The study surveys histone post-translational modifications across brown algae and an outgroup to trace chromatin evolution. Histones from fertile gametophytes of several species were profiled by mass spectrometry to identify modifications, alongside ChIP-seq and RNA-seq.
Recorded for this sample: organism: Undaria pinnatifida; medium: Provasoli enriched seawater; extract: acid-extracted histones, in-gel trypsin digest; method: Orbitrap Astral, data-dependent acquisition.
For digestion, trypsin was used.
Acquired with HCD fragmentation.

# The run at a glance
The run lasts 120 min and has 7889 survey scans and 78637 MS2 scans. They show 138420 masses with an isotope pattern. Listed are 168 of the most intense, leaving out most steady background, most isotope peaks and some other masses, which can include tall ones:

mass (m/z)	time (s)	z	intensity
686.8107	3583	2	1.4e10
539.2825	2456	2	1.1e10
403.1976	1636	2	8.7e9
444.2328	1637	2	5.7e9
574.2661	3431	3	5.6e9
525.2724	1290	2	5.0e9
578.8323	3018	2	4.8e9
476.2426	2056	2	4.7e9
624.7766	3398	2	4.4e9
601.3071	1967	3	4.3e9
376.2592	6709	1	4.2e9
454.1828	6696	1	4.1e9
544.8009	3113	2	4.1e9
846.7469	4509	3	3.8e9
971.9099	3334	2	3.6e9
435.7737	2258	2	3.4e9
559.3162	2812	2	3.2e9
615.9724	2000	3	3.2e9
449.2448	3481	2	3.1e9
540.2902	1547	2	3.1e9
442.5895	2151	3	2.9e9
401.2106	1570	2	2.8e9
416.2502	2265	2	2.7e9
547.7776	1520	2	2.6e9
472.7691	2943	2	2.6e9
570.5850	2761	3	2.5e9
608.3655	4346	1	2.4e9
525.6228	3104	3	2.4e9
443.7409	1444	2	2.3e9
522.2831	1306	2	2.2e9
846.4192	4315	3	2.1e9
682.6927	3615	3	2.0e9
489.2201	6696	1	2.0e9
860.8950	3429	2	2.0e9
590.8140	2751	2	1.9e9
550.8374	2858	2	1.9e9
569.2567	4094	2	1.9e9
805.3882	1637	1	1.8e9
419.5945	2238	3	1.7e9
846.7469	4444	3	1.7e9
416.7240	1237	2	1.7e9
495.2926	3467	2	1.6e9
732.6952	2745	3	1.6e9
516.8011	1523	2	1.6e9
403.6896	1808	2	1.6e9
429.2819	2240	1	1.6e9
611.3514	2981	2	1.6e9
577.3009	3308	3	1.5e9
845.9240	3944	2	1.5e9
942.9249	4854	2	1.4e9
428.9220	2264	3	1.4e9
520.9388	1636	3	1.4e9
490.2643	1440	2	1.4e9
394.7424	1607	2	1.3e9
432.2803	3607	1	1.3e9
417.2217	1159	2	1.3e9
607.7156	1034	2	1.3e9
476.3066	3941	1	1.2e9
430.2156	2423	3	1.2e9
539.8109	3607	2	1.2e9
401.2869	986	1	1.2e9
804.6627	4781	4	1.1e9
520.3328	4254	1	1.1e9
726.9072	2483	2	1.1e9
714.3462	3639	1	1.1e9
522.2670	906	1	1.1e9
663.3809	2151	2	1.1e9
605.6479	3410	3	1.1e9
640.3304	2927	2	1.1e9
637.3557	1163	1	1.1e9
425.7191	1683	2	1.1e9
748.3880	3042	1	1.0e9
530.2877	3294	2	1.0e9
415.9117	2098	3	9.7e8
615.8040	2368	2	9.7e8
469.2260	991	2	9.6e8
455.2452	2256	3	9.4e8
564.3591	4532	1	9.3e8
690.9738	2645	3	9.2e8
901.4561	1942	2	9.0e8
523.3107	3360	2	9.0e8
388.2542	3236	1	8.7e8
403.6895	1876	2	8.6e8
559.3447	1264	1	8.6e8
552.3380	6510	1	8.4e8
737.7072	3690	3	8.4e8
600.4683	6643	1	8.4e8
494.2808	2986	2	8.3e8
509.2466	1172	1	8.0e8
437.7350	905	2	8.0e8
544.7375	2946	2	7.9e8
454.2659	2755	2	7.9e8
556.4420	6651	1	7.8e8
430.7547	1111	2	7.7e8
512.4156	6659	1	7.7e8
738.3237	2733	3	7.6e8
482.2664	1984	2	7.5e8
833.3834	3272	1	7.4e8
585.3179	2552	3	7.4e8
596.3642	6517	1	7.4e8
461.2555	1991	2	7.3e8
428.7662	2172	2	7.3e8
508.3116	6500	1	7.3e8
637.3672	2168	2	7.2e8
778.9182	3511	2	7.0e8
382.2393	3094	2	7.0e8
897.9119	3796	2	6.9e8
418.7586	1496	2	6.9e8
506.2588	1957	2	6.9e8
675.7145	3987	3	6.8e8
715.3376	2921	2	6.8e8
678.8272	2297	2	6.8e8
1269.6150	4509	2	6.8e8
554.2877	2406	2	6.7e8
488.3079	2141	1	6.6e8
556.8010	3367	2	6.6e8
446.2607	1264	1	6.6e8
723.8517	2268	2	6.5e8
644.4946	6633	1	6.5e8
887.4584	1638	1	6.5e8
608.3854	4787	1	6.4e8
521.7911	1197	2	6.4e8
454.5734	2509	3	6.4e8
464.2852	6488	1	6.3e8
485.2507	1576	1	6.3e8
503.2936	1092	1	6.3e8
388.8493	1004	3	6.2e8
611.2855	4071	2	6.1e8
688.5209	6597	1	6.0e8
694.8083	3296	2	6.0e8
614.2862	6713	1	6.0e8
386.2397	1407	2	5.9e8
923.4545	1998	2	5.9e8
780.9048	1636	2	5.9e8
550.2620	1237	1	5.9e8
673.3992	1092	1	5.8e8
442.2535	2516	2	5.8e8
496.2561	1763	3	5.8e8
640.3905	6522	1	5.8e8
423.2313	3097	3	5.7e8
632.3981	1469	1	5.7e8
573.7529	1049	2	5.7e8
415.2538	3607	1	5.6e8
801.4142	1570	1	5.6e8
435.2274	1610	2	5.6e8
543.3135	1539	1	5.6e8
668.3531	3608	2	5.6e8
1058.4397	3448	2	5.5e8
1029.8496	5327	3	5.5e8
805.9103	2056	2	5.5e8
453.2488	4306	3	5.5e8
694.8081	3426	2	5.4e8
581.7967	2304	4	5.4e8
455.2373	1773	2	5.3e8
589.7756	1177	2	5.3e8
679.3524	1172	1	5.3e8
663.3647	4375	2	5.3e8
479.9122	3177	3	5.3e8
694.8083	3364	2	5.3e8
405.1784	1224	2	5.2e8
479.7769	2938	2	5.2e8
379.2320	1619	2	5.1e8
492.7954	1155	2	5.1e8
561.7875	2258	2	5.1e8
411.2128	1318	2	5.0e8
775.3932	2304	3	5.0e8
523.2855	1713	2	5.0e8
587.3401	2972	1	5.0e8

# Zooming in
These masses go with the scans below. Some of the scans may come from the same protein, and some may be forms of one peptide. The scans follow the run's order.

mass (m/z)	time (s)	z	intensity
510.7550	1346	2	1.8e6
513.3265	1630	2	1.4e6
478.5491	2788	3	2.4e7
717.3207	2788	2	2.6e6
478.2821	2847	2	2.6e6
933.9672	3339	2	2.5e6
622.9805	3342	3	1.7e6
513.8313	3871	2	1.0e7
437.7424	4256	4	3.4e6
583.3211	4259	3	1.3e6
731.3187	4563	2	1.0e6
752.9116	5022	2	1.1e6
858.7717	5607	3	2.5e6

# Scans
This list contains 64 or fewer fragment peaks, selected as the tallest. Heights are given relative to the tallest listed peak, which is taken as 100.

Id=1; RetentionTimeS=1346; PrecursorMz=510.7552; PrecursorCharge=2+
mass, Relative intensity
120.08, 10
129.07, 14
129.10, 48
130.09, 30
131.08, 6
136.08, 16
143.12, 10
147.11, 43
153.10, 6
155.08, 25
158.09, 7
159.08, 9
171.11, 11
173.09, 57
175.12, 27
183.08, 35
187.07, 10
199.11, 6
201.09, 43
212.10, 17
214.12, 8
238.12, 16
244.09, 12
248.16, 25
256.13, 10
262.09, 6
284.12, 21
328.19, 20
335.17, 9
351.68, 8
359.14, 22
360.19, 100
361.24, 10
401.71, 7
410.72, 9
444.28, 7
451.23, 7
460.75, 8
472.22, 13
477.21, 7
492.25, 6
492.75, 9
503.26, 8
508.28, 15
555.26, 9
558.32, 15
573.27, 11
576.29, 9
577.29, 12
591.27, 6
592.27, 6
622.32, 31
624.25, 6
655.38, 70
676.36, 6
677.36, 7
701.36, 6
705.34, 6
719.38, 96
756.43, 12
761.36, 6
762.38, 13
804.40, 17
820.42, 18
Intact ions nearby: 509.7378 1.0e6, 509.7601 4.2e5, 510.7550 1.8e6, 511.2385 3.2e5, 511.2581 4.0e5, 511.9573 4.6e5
Fragment ions: 147.11 is y1 +K, 248.16 is y2 +T, 361.24 is y3 +L, 508.28 is y4 +M(ox), 622.32 is y5 +N, 719.38 is y6 +P, 360.19 is y6^2, 820.42 is y7 +T, 410.72 is y7^2, 201.09 is b2 +EA, 129.10 is y1-18, 130.09 is y1-17, 444.28 is y4-64, 558.32 is y5-64, 655.38 is y6-64, 701.36 is y6-18, 328.19 is y6-64^2, 351.68 is y6-17^2, 756.43 is y7-64, 401.71 is y7-18^2, 183.08 is b2-18, 284.12 is b3-18, 173.09 is a2, 171.11 is int TP-28, 199.11 is int TP, 212.10 is int PN, 262.09 is int NM(ox), 359.14 is int PNM(ox), 472.22 is int PNM(ox)L, 573.27 is int PNM(ox)LT
Ranked matches:
#1 EATPNM(ox)LTK (confident)

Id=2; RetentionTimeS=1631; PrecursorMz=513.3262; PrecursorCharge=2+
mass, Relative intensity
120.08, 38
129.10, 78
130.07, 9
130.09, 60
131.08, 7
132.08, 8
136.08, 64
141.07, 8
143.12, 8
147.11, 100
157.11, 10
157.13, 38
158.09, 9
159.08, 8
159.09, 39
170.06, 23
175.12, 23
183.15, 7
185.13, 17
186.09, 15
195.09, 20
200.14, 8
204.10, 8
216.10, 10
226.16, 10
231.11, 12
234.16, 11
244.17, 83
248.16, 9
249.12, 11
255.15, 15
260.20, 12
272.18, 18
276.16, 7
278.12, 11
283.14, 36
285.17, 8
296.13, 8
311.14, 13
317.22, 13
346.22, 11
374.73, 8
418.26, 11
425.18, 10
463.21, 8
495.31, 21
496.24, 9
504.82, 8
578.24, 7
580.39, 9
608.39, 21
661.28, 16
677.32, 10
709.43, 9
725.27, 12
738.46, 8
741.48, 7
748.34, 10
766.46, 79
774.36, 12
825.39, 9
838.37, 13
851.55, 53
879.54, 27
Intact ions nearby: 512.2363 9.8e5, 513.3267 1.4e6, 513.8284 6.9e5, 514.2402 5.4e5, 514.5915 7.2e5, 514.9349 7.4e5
Fragment ions: 147.11 is y1 +K, 260.20 is y2 +I, 317.22 is y3 +G, 418.26 is y4 +T, 741.48 is y7 +PII, 285.17 is b2 +RQ, 248.16 is b4^2 +PI, 608.39 is b5 +I, 709.43 is b6 +T, 766.46 is b7 +G, 879.54 is b8 +I, 129.10 is y1-18, 130.09 is y1-17, 851.55 is y8-18, 346.22 is b6-18^2, 374.73 is b7-18^2, 580.39 is a5, 738.46 is a7, 504.82 is precursor-17^2
Ranked matches:
#1 RQPIITGIK (confident)

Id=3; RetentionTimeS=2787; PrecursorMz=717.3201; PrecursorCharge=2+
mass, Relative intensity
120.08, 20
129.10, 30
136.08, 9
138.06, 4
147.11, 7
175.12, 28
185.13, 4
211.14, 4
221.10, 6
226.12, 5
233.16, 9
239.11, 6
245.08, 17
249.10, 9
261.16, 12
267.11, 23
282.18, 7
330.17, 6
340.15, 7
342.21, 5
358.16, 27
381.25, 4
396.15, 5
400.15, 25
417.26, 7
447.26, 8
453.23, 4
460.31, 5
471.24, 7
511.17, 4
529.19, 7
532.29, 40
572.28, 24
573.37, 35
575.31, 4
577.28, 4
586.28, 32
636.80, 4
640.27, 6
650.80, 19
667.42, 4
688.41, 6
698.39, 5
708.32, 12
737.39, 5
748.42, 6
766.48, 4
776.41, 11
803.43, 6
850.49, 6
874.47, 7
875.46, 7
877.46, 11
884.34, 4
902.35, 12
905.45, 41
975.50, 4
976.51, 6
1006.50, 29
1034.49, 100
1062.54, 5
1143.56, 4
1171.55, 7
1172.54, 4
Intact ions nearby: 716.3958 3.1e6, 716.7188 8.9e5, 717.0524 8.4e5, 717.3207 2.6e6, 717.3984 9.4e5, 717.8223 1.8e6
Fragment ions: 400.15 is y3 +HED, 529.19 is y4 +E, 902.35 is y7 +PFE, 261.16 is b2 +FL, 417.26 is b3 +R, 532.29 is b4 +D, 776.41 is b6 +PF, 905.45 is b7 +E, 453.23 is b7^2, 1034.49 is b8 +E, 1171.55 is b9 +H, 586.28 is b9^2, 650.80 is b10^2 +E, 245.08 is y2-18, 511.17 is y4-18, 884.34 is y7-18, 577.28 is b9-18^2, 233.16 is a2, 877.46 is a7, 1006.50 is a8, 1143.56 is a9, 708.32 is precursor-18^2, 239.11 is int EH-28, 249.10 is int EH-18, 267.11 is int EH, 396.15 is int EEH, 640.27 is int PFEEH, 120.08 is F immonium
Ranked matches:
#1 FLRDPFEEHED (confident)

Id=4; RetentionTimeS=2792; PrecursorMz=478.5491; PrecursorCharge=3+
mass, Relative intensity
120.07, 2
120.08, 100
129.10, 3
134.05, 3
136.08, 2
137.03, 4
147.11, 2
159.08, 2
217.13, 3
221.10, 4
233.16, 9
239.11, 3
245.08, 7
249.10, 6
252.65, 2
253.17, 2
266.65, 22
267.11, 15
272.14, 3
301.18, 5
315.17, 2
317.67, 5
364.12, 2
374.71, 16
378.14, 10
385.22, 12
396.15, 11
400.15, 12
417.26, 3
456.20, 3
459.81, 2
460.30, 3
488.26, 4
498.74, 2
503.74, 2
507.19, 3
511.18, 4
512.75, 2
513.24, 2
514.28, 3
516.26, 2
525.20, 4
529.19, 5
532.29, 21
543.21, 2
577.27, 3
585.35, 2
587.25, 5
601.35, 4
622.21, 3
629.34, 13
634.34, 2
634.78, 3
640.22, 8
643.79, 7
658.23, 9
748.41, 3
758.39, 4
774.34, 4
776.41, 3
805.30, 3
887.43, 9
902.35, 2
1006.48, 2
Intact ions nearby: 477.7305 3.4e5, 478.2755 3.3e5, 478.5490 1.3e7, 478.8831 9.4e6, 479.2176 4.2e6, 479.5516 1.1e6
Same neutral mass as scan 3, in a different charge state and at about the same time. The peaks in common include that scan's b3, b4, b6, y3, y4 and y7.
Fragment ions: 134.05 is y1 +D, 400.15 is y3 +HE, 529.19 is y4 +E, 658.23 is y5 +E, 805.30 is y6 +F, 902.35 is y7 +P, 587.25 is y9^2 +RD, 643.79 is y10^2 +L, 417.26 is b3 +FLR, 532.29 is b4 +D, 266.65 is b4^2, 629.34 is b5 +P, 315.17 is b5^2, 776.41 is b6 +F, 245.08 is y2-18, 511.18 is y4-18, 640.22 is y5-18, 634.78 is y10-18^2, 514.28 is b4-18, 758.39 is b6-18, 887.43 is b7-18, 577.27 is b9-18^2, 233.16 is a2, 601.35 is a5, 748.41 is a6, 239.11 is int EH-28, 249.10 is int EH-18, 267.11 is int EH, 272.14 is int RD, 378.14 is int EEH-18, 385.22 is int LRD, 396.15 is int EEH, 516.26 is int RDPF, 525.20 is int EEHE, 120.08 is F immonium
Ranked matches:
#1 FLRDPFEEHED (confident)

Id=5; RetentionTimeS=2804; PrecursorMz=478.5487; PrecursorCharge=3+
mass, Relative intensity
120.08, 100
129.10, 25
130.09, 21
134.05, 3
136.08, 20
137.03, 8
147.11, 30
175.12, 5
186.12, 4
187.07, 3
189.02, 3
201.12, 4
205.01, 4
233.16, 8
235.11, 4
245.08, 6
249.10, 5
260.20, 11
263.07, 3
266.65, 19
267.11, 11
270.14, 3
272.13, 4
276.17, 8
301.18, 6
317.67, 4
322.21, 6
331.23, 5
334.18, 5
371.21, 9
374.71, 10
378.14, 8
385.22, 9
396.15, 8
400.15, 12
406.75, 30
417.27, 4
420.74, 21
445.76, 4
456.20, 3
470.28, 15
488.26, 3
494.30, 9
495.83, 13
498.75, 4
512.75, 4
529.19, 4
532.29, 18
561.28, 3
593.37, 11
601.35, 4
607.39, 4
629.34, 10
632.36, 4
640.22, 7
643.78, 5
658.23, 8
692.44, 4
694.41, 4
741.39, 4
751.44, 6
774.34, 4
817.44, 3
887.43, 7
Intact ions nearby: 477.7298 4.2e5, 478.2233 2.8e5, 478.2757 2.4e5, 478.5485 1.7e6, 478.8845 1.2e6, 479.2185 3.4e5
The same precursor as scan 4 and at about the same time. Shared peaks include scan 4's b4, b4^2, b5, y1, y3, y4, y5 and y10^2.
Fragment ions: 134.05 is y1 +D, 400.15 is y3 +HE, 529.19 is y4 +E, 658.23 is y5 +E, 643.78 is y10^2, 417.27 is b3 +FLR, 532.29 is b4 +D, 266.65 is b4^2, 629.34 is b5 +P, 245.08 is y2-18, 640.22 is y5-18, 233.16 is a2, 601.35 is a5, 378.14 is int EEH-18, 385.22 is int LRD, 396.15 is int EEH, 120.08 is F immonium
Ranked matches:
#1 FLRDPFEEHED (confident)

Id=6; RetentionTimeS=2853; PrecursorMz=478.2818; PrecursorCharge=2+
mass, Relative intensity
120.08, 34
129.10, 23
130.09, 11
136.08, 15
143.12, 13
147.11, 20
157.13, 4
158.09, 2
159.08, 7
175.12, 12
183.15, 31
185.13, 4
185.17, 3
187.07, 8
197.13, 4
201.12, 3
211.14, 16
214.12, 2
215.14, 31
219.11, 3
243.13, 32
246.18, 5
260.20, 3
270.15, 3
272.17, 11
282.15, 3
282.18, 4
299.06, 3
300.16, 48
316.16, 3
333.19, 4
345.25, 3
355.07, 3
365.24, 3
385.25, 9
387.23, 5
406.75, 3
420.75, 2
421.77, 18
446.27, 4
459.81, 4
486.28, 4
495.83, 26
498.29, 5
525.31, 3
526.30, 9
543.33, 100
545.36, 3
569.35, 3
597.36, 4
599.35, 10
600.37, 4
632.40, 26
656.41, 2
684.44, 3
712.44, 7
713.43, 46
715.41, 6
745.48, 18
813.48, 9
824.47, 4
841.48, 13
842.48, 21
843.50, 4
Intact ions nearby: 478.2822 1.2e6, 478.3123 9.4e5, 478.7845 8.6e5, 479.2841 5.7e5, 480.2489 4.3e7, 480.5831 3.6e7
Fragment ions: 175.12 is y1 +R, 333.19 is y3 +AS, 446.27 is y4 +L, 543.33 is y5 +P, 272.17 is y5^2, 656.41 is y6 +I, 713.43 is y7 +G, 842.48 is y8 +E, 243.13 is b2 +LE, 300.16 is b3 +G, 158.09 is y1-17, 316.16 is y3-17, 525.31 is y5-18, 526.30 is y5-17, 824.47 is y8-18, 282.15 is b3-18, 215.14 is a2, 157.13 is int LA-28, 159.08 is int AS, 183.15 is int IP-28, 185.13 is int LA, 187.07 is int EG, 211.14 is int IP, 282.18 is int PLA
Ranked matches:
#1 LEGIPLASR (confident)

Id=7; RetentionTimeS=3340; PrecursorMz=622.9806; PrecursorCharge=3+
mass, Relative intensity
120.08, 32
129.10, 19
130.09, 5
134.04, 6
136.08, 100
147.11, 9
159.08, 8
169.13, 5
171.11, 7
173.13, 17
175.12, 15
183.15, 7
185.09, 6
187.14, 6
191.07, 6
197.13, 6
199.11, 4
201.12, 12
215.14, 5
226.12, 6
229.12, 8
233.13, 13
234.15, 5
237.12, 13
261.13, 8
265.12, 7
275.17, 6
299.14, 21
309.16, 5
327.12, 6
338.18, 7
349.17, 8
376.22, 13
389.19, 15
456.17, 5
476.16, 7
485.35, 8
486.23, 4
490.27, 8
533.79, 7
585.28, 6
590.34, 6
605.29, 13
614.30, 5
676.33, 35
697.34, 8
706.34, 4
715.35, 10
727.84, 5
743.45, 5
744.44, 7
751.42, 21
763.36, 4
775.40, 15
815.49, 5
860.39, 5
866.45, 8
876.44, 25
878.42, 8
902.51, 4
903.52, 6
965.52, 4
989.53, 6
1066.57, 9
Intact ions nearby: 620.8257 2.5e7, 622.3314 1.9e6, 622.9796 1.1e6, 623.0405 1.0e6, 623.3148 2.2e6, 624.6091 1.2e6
Fragment ions: 147.11 is y1 +K, 275.17 is y3 +GA, 376.22 is y4 +T, 490.27 is y5 +N, 605.29 is y6 +D, 676.33 is y7 +A, 775.40 is y8 +V, 876.44 is y9 +T, 989.53 is y10 +L, 261.13 is b2 +M(ox)I, 389.19 is b3 +Q, 614.30 is b5 +PQ, 715.35 is b6 +T, 878.42 is b7 +Y, 129.10 is y1-18, 130.09 is y1-17, 201.12 is y2-17, 237.12 is y5-17^2, 197.13 is b2-64, 697.34 is b6-18, 860.39 is b7-18, 233.13 is a2, 159.08 is int TG, 171.11 is int VA, 187.14 is int LT-28, 215.14 is int LT, 226.12 is int QP, 265.12 is int TY, 136.08 is Y immonium
Ranked matches:
#1 M(ox)IQPQTYLTVADNTGAK (confident)

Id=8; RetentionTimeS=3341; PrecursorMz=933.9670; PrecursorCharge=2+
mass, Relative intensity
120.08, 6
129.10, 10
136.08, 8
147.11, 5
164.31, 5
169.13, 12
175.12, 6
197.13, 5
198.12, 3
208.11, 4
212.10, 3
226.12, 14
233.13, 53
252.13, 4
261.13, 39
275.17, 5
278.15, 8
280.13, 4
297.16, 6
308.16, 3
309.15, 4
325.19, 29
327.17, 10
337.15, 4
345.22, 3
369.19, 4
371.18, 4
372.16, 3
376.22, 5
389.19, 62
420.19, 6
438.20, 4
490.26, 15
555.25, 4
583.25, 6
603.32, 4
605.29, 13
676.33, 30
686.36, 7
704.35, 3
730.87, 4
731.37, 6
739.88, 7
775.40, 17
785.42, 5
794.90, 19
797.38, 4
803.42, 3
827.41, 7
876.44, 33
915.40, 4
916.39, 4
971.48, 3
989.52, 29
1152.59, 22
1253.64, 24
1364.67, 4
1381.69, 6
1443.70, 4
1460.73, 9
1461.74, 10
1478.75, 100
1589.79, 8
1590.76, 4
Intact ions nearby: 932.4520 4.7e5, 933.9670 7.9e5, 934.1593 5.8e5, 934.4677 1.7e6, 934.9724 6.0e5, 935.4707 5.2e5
Same neutral mass as scan 7, at another charge and at about the same time. The peaks in common include scan 7's y3, y4, y5, y6, y7, y8, y9 and y10.
Fragment ions: 147.11 is y1 +K, 275.17 is y3 +GA, 376.22 is y4 +T, 490.26 is y5 +N, 605.29 is y6 +D, 676.33 is y7 +A, 775.40 is y8 +V, 876.44 is y9 +T, 989.52 is y10 +L, 1152.59 is y11 +Y, 1253.64 is y12 +T, 1381.69 is y13 +Q, 1478.75 is y14 +P, 739.88 is y14^2, 261.13 is b2 +M(ox)I, 389.19 is b3 +Q, 129.10 is y1-18, 1364.67 is y13-17, 1460.73 is y14-18, 1461.74 is y14-17, 730.87 is y14-18^2, 1589.79 is y15-17, 794.90 is y15-18^2, 197.13 is b2-64, 325.19 is b3-64, 371.18 is b3-18, 372.16 is b3-17, 233.13 is a2, 198.12 is int QP-28, 226.12 is int QP, 309.15 is int PQT-18, 327.17 is int PQT, 603.32 is int PQTYL, 136.08 is Y immonium, 731.37 is y14-18^2 13C
Ranked matches:
#1 M(ox)IQPQTYLTVADNTGAK (confident)

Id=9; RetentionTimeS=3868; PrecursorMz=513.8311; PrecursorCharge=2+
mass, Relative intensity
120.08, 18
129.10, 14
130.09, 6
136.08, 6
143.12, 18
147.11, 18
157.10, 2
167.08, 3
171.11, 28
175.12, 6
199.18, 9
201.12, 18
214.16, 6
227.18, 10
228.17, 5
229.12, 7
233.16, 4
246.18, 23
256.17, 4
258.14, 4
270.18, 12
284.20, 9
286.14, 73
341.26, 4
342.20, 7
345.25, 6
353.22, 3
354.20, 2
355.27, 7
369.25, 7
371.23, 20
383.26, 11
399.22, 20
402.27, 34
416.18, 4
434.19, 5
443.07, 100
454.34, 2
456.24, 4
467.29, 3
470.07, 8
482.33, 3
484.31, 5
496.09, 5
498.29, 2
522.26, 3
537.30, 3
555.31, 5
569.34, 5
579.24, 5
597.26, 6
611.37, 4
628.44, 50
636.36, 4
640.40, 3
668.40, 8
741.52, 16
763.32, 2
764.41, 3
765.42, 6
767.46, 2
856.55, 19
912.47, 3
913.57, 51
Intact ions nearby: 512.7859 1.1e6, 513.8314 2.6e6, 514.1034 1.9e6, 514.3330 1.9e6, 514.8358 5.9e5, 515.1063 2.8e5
Fragment ions: 147.11 is y1 +K, 246.18 is y2 +V, 345.25 is y3 +V, 402.27 is y4 +G, 628.44 is y6 +II, 741.52 is y7 +I, 856.55 is y8 +D, 913.57 is y9 +G, 171.11 is b2 +LG, 286.14 is b3 +D, 399.22 is b4 +I, 129.10 is y1-18, 130.09 is y1-17, 228.17 is y2-18, 143.12 is a2, 258.14 is a3, 371.23 is a4, 157.10 is int GV, 199.18 is int II-28, 201.12 is int DI-28, 227.18 is int II, 229.12 is int DI, 256.17 is int GVV, 270.18 is int IGV, 284.20 is int IIG, 342.20 is int DII, 369.25 is int IGVV, 383.26 is int IIGV
Ranked matches:
#1 LGDIIIGVVK (confident)

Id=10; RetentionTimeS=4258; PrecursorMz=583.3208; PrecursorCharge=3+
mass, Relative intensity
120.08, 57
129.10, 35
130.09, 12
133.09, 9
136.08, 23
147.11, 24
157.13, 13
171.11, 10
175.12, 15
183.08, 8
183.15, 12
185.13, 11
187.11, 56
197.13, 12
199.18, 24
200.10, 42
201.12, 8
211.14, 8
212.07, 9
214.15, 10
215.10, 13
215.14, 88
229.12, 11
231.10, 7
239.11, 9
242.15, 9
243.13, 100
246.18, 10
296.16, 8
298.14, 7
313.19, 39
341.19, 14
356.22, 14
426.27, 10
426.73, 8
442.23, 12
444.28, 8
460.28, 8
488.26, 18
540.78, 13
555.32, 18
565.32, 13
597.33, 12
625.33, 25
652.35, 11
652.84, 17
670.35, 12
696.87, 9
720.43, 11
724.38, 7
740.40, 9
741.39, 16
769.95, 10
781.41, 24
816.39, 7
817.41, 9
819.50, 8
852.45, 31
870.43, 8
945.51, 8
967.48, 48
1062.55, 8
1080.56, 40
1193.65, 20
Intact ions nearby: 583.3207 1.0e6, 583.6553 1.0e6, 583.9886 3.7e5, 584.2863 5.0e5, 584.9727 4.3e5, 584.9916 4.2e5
Fragment ions: 147.11 is y1 +K, 341.19 is y3 +GH, 488.26 is y4 +F, 625.33 is y5 +H, 724.38 is y6 +V, 781.41 is y7 +G, 852.45 is y8 +A, 426.73 is y8^2, 967.48 is y9 +D, 1080.56 is y10 +L, 540.78 is y10^2, 1193.65 is y11 +L, 597.33 is y11^2, 696.87 is y13^2 +AQ, 243.13 is b2 +IE, 356.22 is b3 +L, 555.32 is b5 +AQ, 129.10 is y1-18, 130.09 is y1-17, 1062.55 is y10-18, 652.35 is y12-18^2, 652.84 is y12-17^2, 215.14 is a2, 157.13 is int LA-28, 185.13 is int LA, 200.10 is int AQ, 201.12 is int LD-28, 214.15 is int QL-28, 229.12 is int LD, 242.15 is int QL, 313.19 is int LAQ, 426.27 is int LAQL, 442.23 is int ELAQ, 120.08 is F immonium
Ranked matches:
#1 IELAQLLDAGVHFGHK (confident)

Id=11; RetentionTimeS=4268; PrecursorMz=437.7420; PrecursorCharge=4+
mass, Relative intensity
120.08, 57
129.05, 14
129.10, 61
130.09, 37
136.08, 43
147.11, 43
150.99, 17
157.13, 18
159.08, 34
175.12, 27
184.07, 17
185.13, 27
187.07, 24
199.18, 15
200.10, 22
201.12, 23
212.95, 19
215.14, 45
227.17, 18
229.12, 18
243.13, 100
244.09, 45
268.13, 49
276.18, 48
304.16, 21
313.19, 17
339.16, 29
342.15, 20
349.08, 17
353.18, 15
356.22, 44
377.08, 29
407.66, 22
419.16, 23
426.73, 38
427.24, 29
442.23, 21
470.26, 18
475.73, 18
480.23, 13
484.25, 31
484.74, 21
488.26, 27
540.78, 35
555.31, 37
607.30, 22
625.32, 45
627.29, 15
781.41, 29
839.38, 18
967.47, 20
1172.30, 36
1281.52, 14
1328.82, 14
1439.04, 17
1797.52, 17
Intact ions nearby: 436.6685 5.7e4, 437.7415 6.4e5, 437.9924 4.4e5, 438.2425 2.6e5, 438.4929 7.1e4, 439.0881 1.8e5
The same neutral mass as scan 10, in a different charge state and at about the same time. Recurring here: scan 10's b5, y1, y4, y5, y7, y8^2, y9 and y10^2.
Fragment ions: 147.11 is y1 +K, 488.26 is y4 +FGH, 625.32 is y5 +H, 781.41 is y7 +GV, 426.73 is y8^2 +A, 967.47 is y9 +D, 484.25 is y9^2, 540.78 is y10^2 +L, 243.13 is b2 +IE, 356.22 is b3 +L, 555.31 is b5 +AQ, 129.10 is y1-18, 130.09 is y1-17, 475.73 is y9-17^2, 215.14 is a2, 244.09 is int DAG, 313.19 is int LAQ, 342.15 is int HFG, 442.23 is int ELAQ, 470.26 is int QLLD, 120.08 is F immonium
Ranked matches:
#1 IELAQLLDAGVHFGHK (confident)

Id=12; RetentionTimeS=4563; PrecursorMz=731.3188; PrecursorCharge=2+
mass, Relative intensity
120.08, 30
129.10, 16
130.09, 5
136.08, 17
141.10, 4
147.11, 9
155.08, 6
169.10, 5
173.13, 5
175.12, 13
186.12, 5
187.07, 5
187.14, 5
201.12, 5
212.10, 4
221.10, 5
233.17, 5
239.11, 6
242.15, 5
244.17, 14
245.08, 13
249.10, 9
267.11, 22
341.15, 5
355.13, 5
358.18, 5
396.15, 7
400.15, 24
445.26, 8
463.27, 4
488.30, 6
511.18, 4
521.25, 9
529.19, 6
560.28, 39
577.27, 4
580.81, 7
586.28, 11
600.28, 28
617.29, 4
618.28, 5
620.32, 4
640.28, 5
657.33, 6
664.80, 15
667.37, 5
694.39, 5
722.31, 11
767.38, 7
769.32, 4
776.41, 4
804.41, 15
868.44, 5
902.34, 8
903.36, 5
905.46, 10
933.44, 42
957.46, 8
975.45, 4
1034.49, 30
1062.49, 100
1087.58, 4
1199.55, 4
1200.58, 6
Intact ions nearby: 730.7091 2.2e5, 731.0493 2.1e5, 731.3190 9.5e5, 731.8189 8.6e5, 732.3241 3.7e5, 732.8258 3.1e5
Relative to scan 3, the neutral mass is about 28.00 Da heavier. Recurring here: scan 3's y3 and y4. Moved by the same mass: that scan's b3 to 445.26, b4 to 560.28, b6 to 804.41, b7 to 933.44, b8 to 1062.49.
Fragment ions: 400.15 is y3 +HED, 529.19 is y4 +E, 445.26 is b3 +(fo)-FLR, 560.28 is b4 +D, 657.33 is b5 +P, 804.41 is b6 +F, 933.44 is b7 +E, 1062.49 is b8 +E, 1199.55 is b9 +H, 600.28 is b9^2, 664.80 is b10^2 +E, 245.08 is y2-18, 511.18 is y4-18, 776.41 is a6, 905.46 is a7, 1034.49 is a8, 722.31 is precursor-18^2, 239.11 is int EH-28, 249.10 is int EH-18, 267.11 is int EH, 396.15 is int EEH, 120.08 is F immonium
Ranked matches:
#1 (fo)-FLRDPFEEHED (probable)

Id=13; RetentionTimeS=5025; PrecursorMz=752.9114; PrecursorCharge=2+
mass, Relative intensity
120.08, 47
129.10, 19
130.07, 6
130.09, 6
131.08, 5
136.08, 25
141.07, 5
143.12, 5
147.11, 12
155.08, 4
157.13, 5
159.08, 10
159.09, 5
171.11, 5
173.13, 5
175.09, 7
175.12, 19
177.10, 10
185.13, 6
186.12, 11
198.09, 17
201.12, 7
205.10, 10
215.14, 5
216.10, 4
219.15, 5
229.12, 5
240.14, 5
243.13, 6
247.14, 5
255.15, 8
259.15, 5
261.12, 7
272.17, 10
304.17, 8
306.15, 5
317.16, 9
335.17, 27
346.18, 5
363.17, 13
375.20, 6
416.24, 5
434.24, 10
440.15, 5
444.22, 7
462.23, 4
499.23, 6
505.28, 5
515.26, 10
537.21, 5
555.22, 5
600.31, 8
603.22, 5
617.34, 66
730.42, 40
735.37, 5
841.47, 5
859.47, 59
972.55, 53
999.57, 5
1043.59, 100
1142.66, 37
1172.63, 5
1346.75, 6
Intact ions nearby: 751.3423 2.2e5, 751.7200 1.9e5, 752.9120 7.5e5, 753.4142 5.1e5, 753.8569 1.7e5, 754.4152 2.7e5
Fragment ions: 175.12 is y1 +R, 272.17 is y2 +P, 617.34 is y5 +PFT, 730.42 is y6 +I, 859.47 is y7 +E, 972.55 is y8 +I, 1043.59 is y9 +A, 1142.66 is y10 +V, 1346.75 is y12 +GF, 159.08 is b2 +GT, 216.10 is b3 +G, 363.17 is b4 +F, 462.23 is b5 +V, 255.15 is y2-17, 600.31 is y5-17, 141.07 is b2-18, 198.09 is b3-18, 444.22 is b5-18, 515.26 is b6-18, 131.08 is a2, 335.17 is a4, 434.24 is a5, 143.12 is int VA-28, 157.13 is int AI-28, 171.11 is int VA, 177.10 is int GF-28, 185.13 is int AI, 205.10 is int GF, 215.14 is int IE-28, 219.15 is int FV-28, 243.13 is int IE, 247.14 is int FV, 304.17 is int GFV, 306.15 is int TGF, 346.18 is int PFT, 375.20 is int GFVA, 120.08 is F immonium
Ranked matches:
#1 GTGFVAIEIPFTPR (confident)

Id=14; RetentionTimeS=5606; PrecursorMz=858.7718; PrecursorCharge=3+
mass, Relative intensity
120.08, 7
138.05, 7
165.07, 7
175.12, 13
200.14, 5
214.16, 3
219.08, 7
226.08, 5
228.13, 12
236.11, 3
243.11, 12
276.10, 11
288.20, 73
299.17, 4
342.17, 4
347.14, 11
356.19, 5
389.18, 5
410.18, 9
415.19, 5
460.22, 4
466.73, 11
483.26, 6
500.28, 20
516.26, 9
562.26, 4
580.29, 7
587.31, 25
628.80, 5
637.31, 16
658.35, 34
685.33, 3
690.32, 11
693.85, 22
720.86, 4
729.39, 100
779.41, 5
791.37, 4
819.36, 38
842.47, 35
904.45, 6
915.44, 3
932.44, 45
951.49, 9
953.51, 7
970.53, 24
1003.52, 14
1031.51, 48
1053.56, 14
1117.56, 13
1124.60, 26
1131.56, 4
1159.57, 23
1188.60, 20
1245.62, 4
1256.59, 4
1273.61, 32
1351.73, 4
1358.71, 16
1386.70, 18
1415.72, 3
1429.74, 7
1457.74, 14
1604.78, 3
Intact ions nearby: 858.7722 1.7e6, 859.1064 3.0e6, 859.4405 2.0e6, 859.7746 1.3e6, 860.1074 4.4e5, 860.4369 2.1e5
Fragment ions: none made
Ranked matches: unassigned

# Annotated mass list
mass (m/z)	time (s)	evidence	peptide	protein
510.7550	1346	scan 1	EATPNM(ox)LTK	rpl14
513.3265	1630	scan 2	RQPIITGIK	rps8
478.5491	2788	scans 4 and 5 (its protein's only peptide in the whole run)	FLRDPFEEHED	psbN (rests on one peptide)
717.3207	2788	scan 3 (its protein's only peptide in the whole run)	FLRDPFEEHED	psbN (rests on one peptide)
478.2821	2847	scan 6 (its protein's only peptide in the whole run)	LEGIPLASR	dnaK (rests on one peptide)
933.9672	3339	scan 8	M(ox)IQPQTYLTVADNTGAK	rpl14
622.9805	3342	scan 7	M(ox)IQPQTYLTVADNTGAK	rpl14
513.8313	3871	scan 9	LGDIIIGVVK	rpl14
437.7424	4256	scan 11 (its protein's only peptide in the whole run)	IELAQLLDAGVHFGHK	rps2 (rests on one peptide)
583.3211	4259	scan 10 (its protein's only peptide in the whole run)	IELAQLLDAGVHFGHK	rps2 (rests on one peptide)
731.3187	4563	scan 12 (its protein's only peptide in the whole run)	(fo)-FLRDPFEEHED	psbN (rests on one peptide)
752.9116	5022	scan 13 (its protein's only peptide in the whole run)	GTGFVAIEIPFTPR	clpC (rests on one peptide)
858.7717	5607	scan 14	unknown	-

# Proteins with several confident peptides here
- Scans 1, 7, 8 and 9: 3 peptides of 50S ribosomal protein L14 (rpl14, A0A6B7IIM0, Scytosiphon promiscuus). These scans cover residues 1-17 and 34-52 of its 121 residues.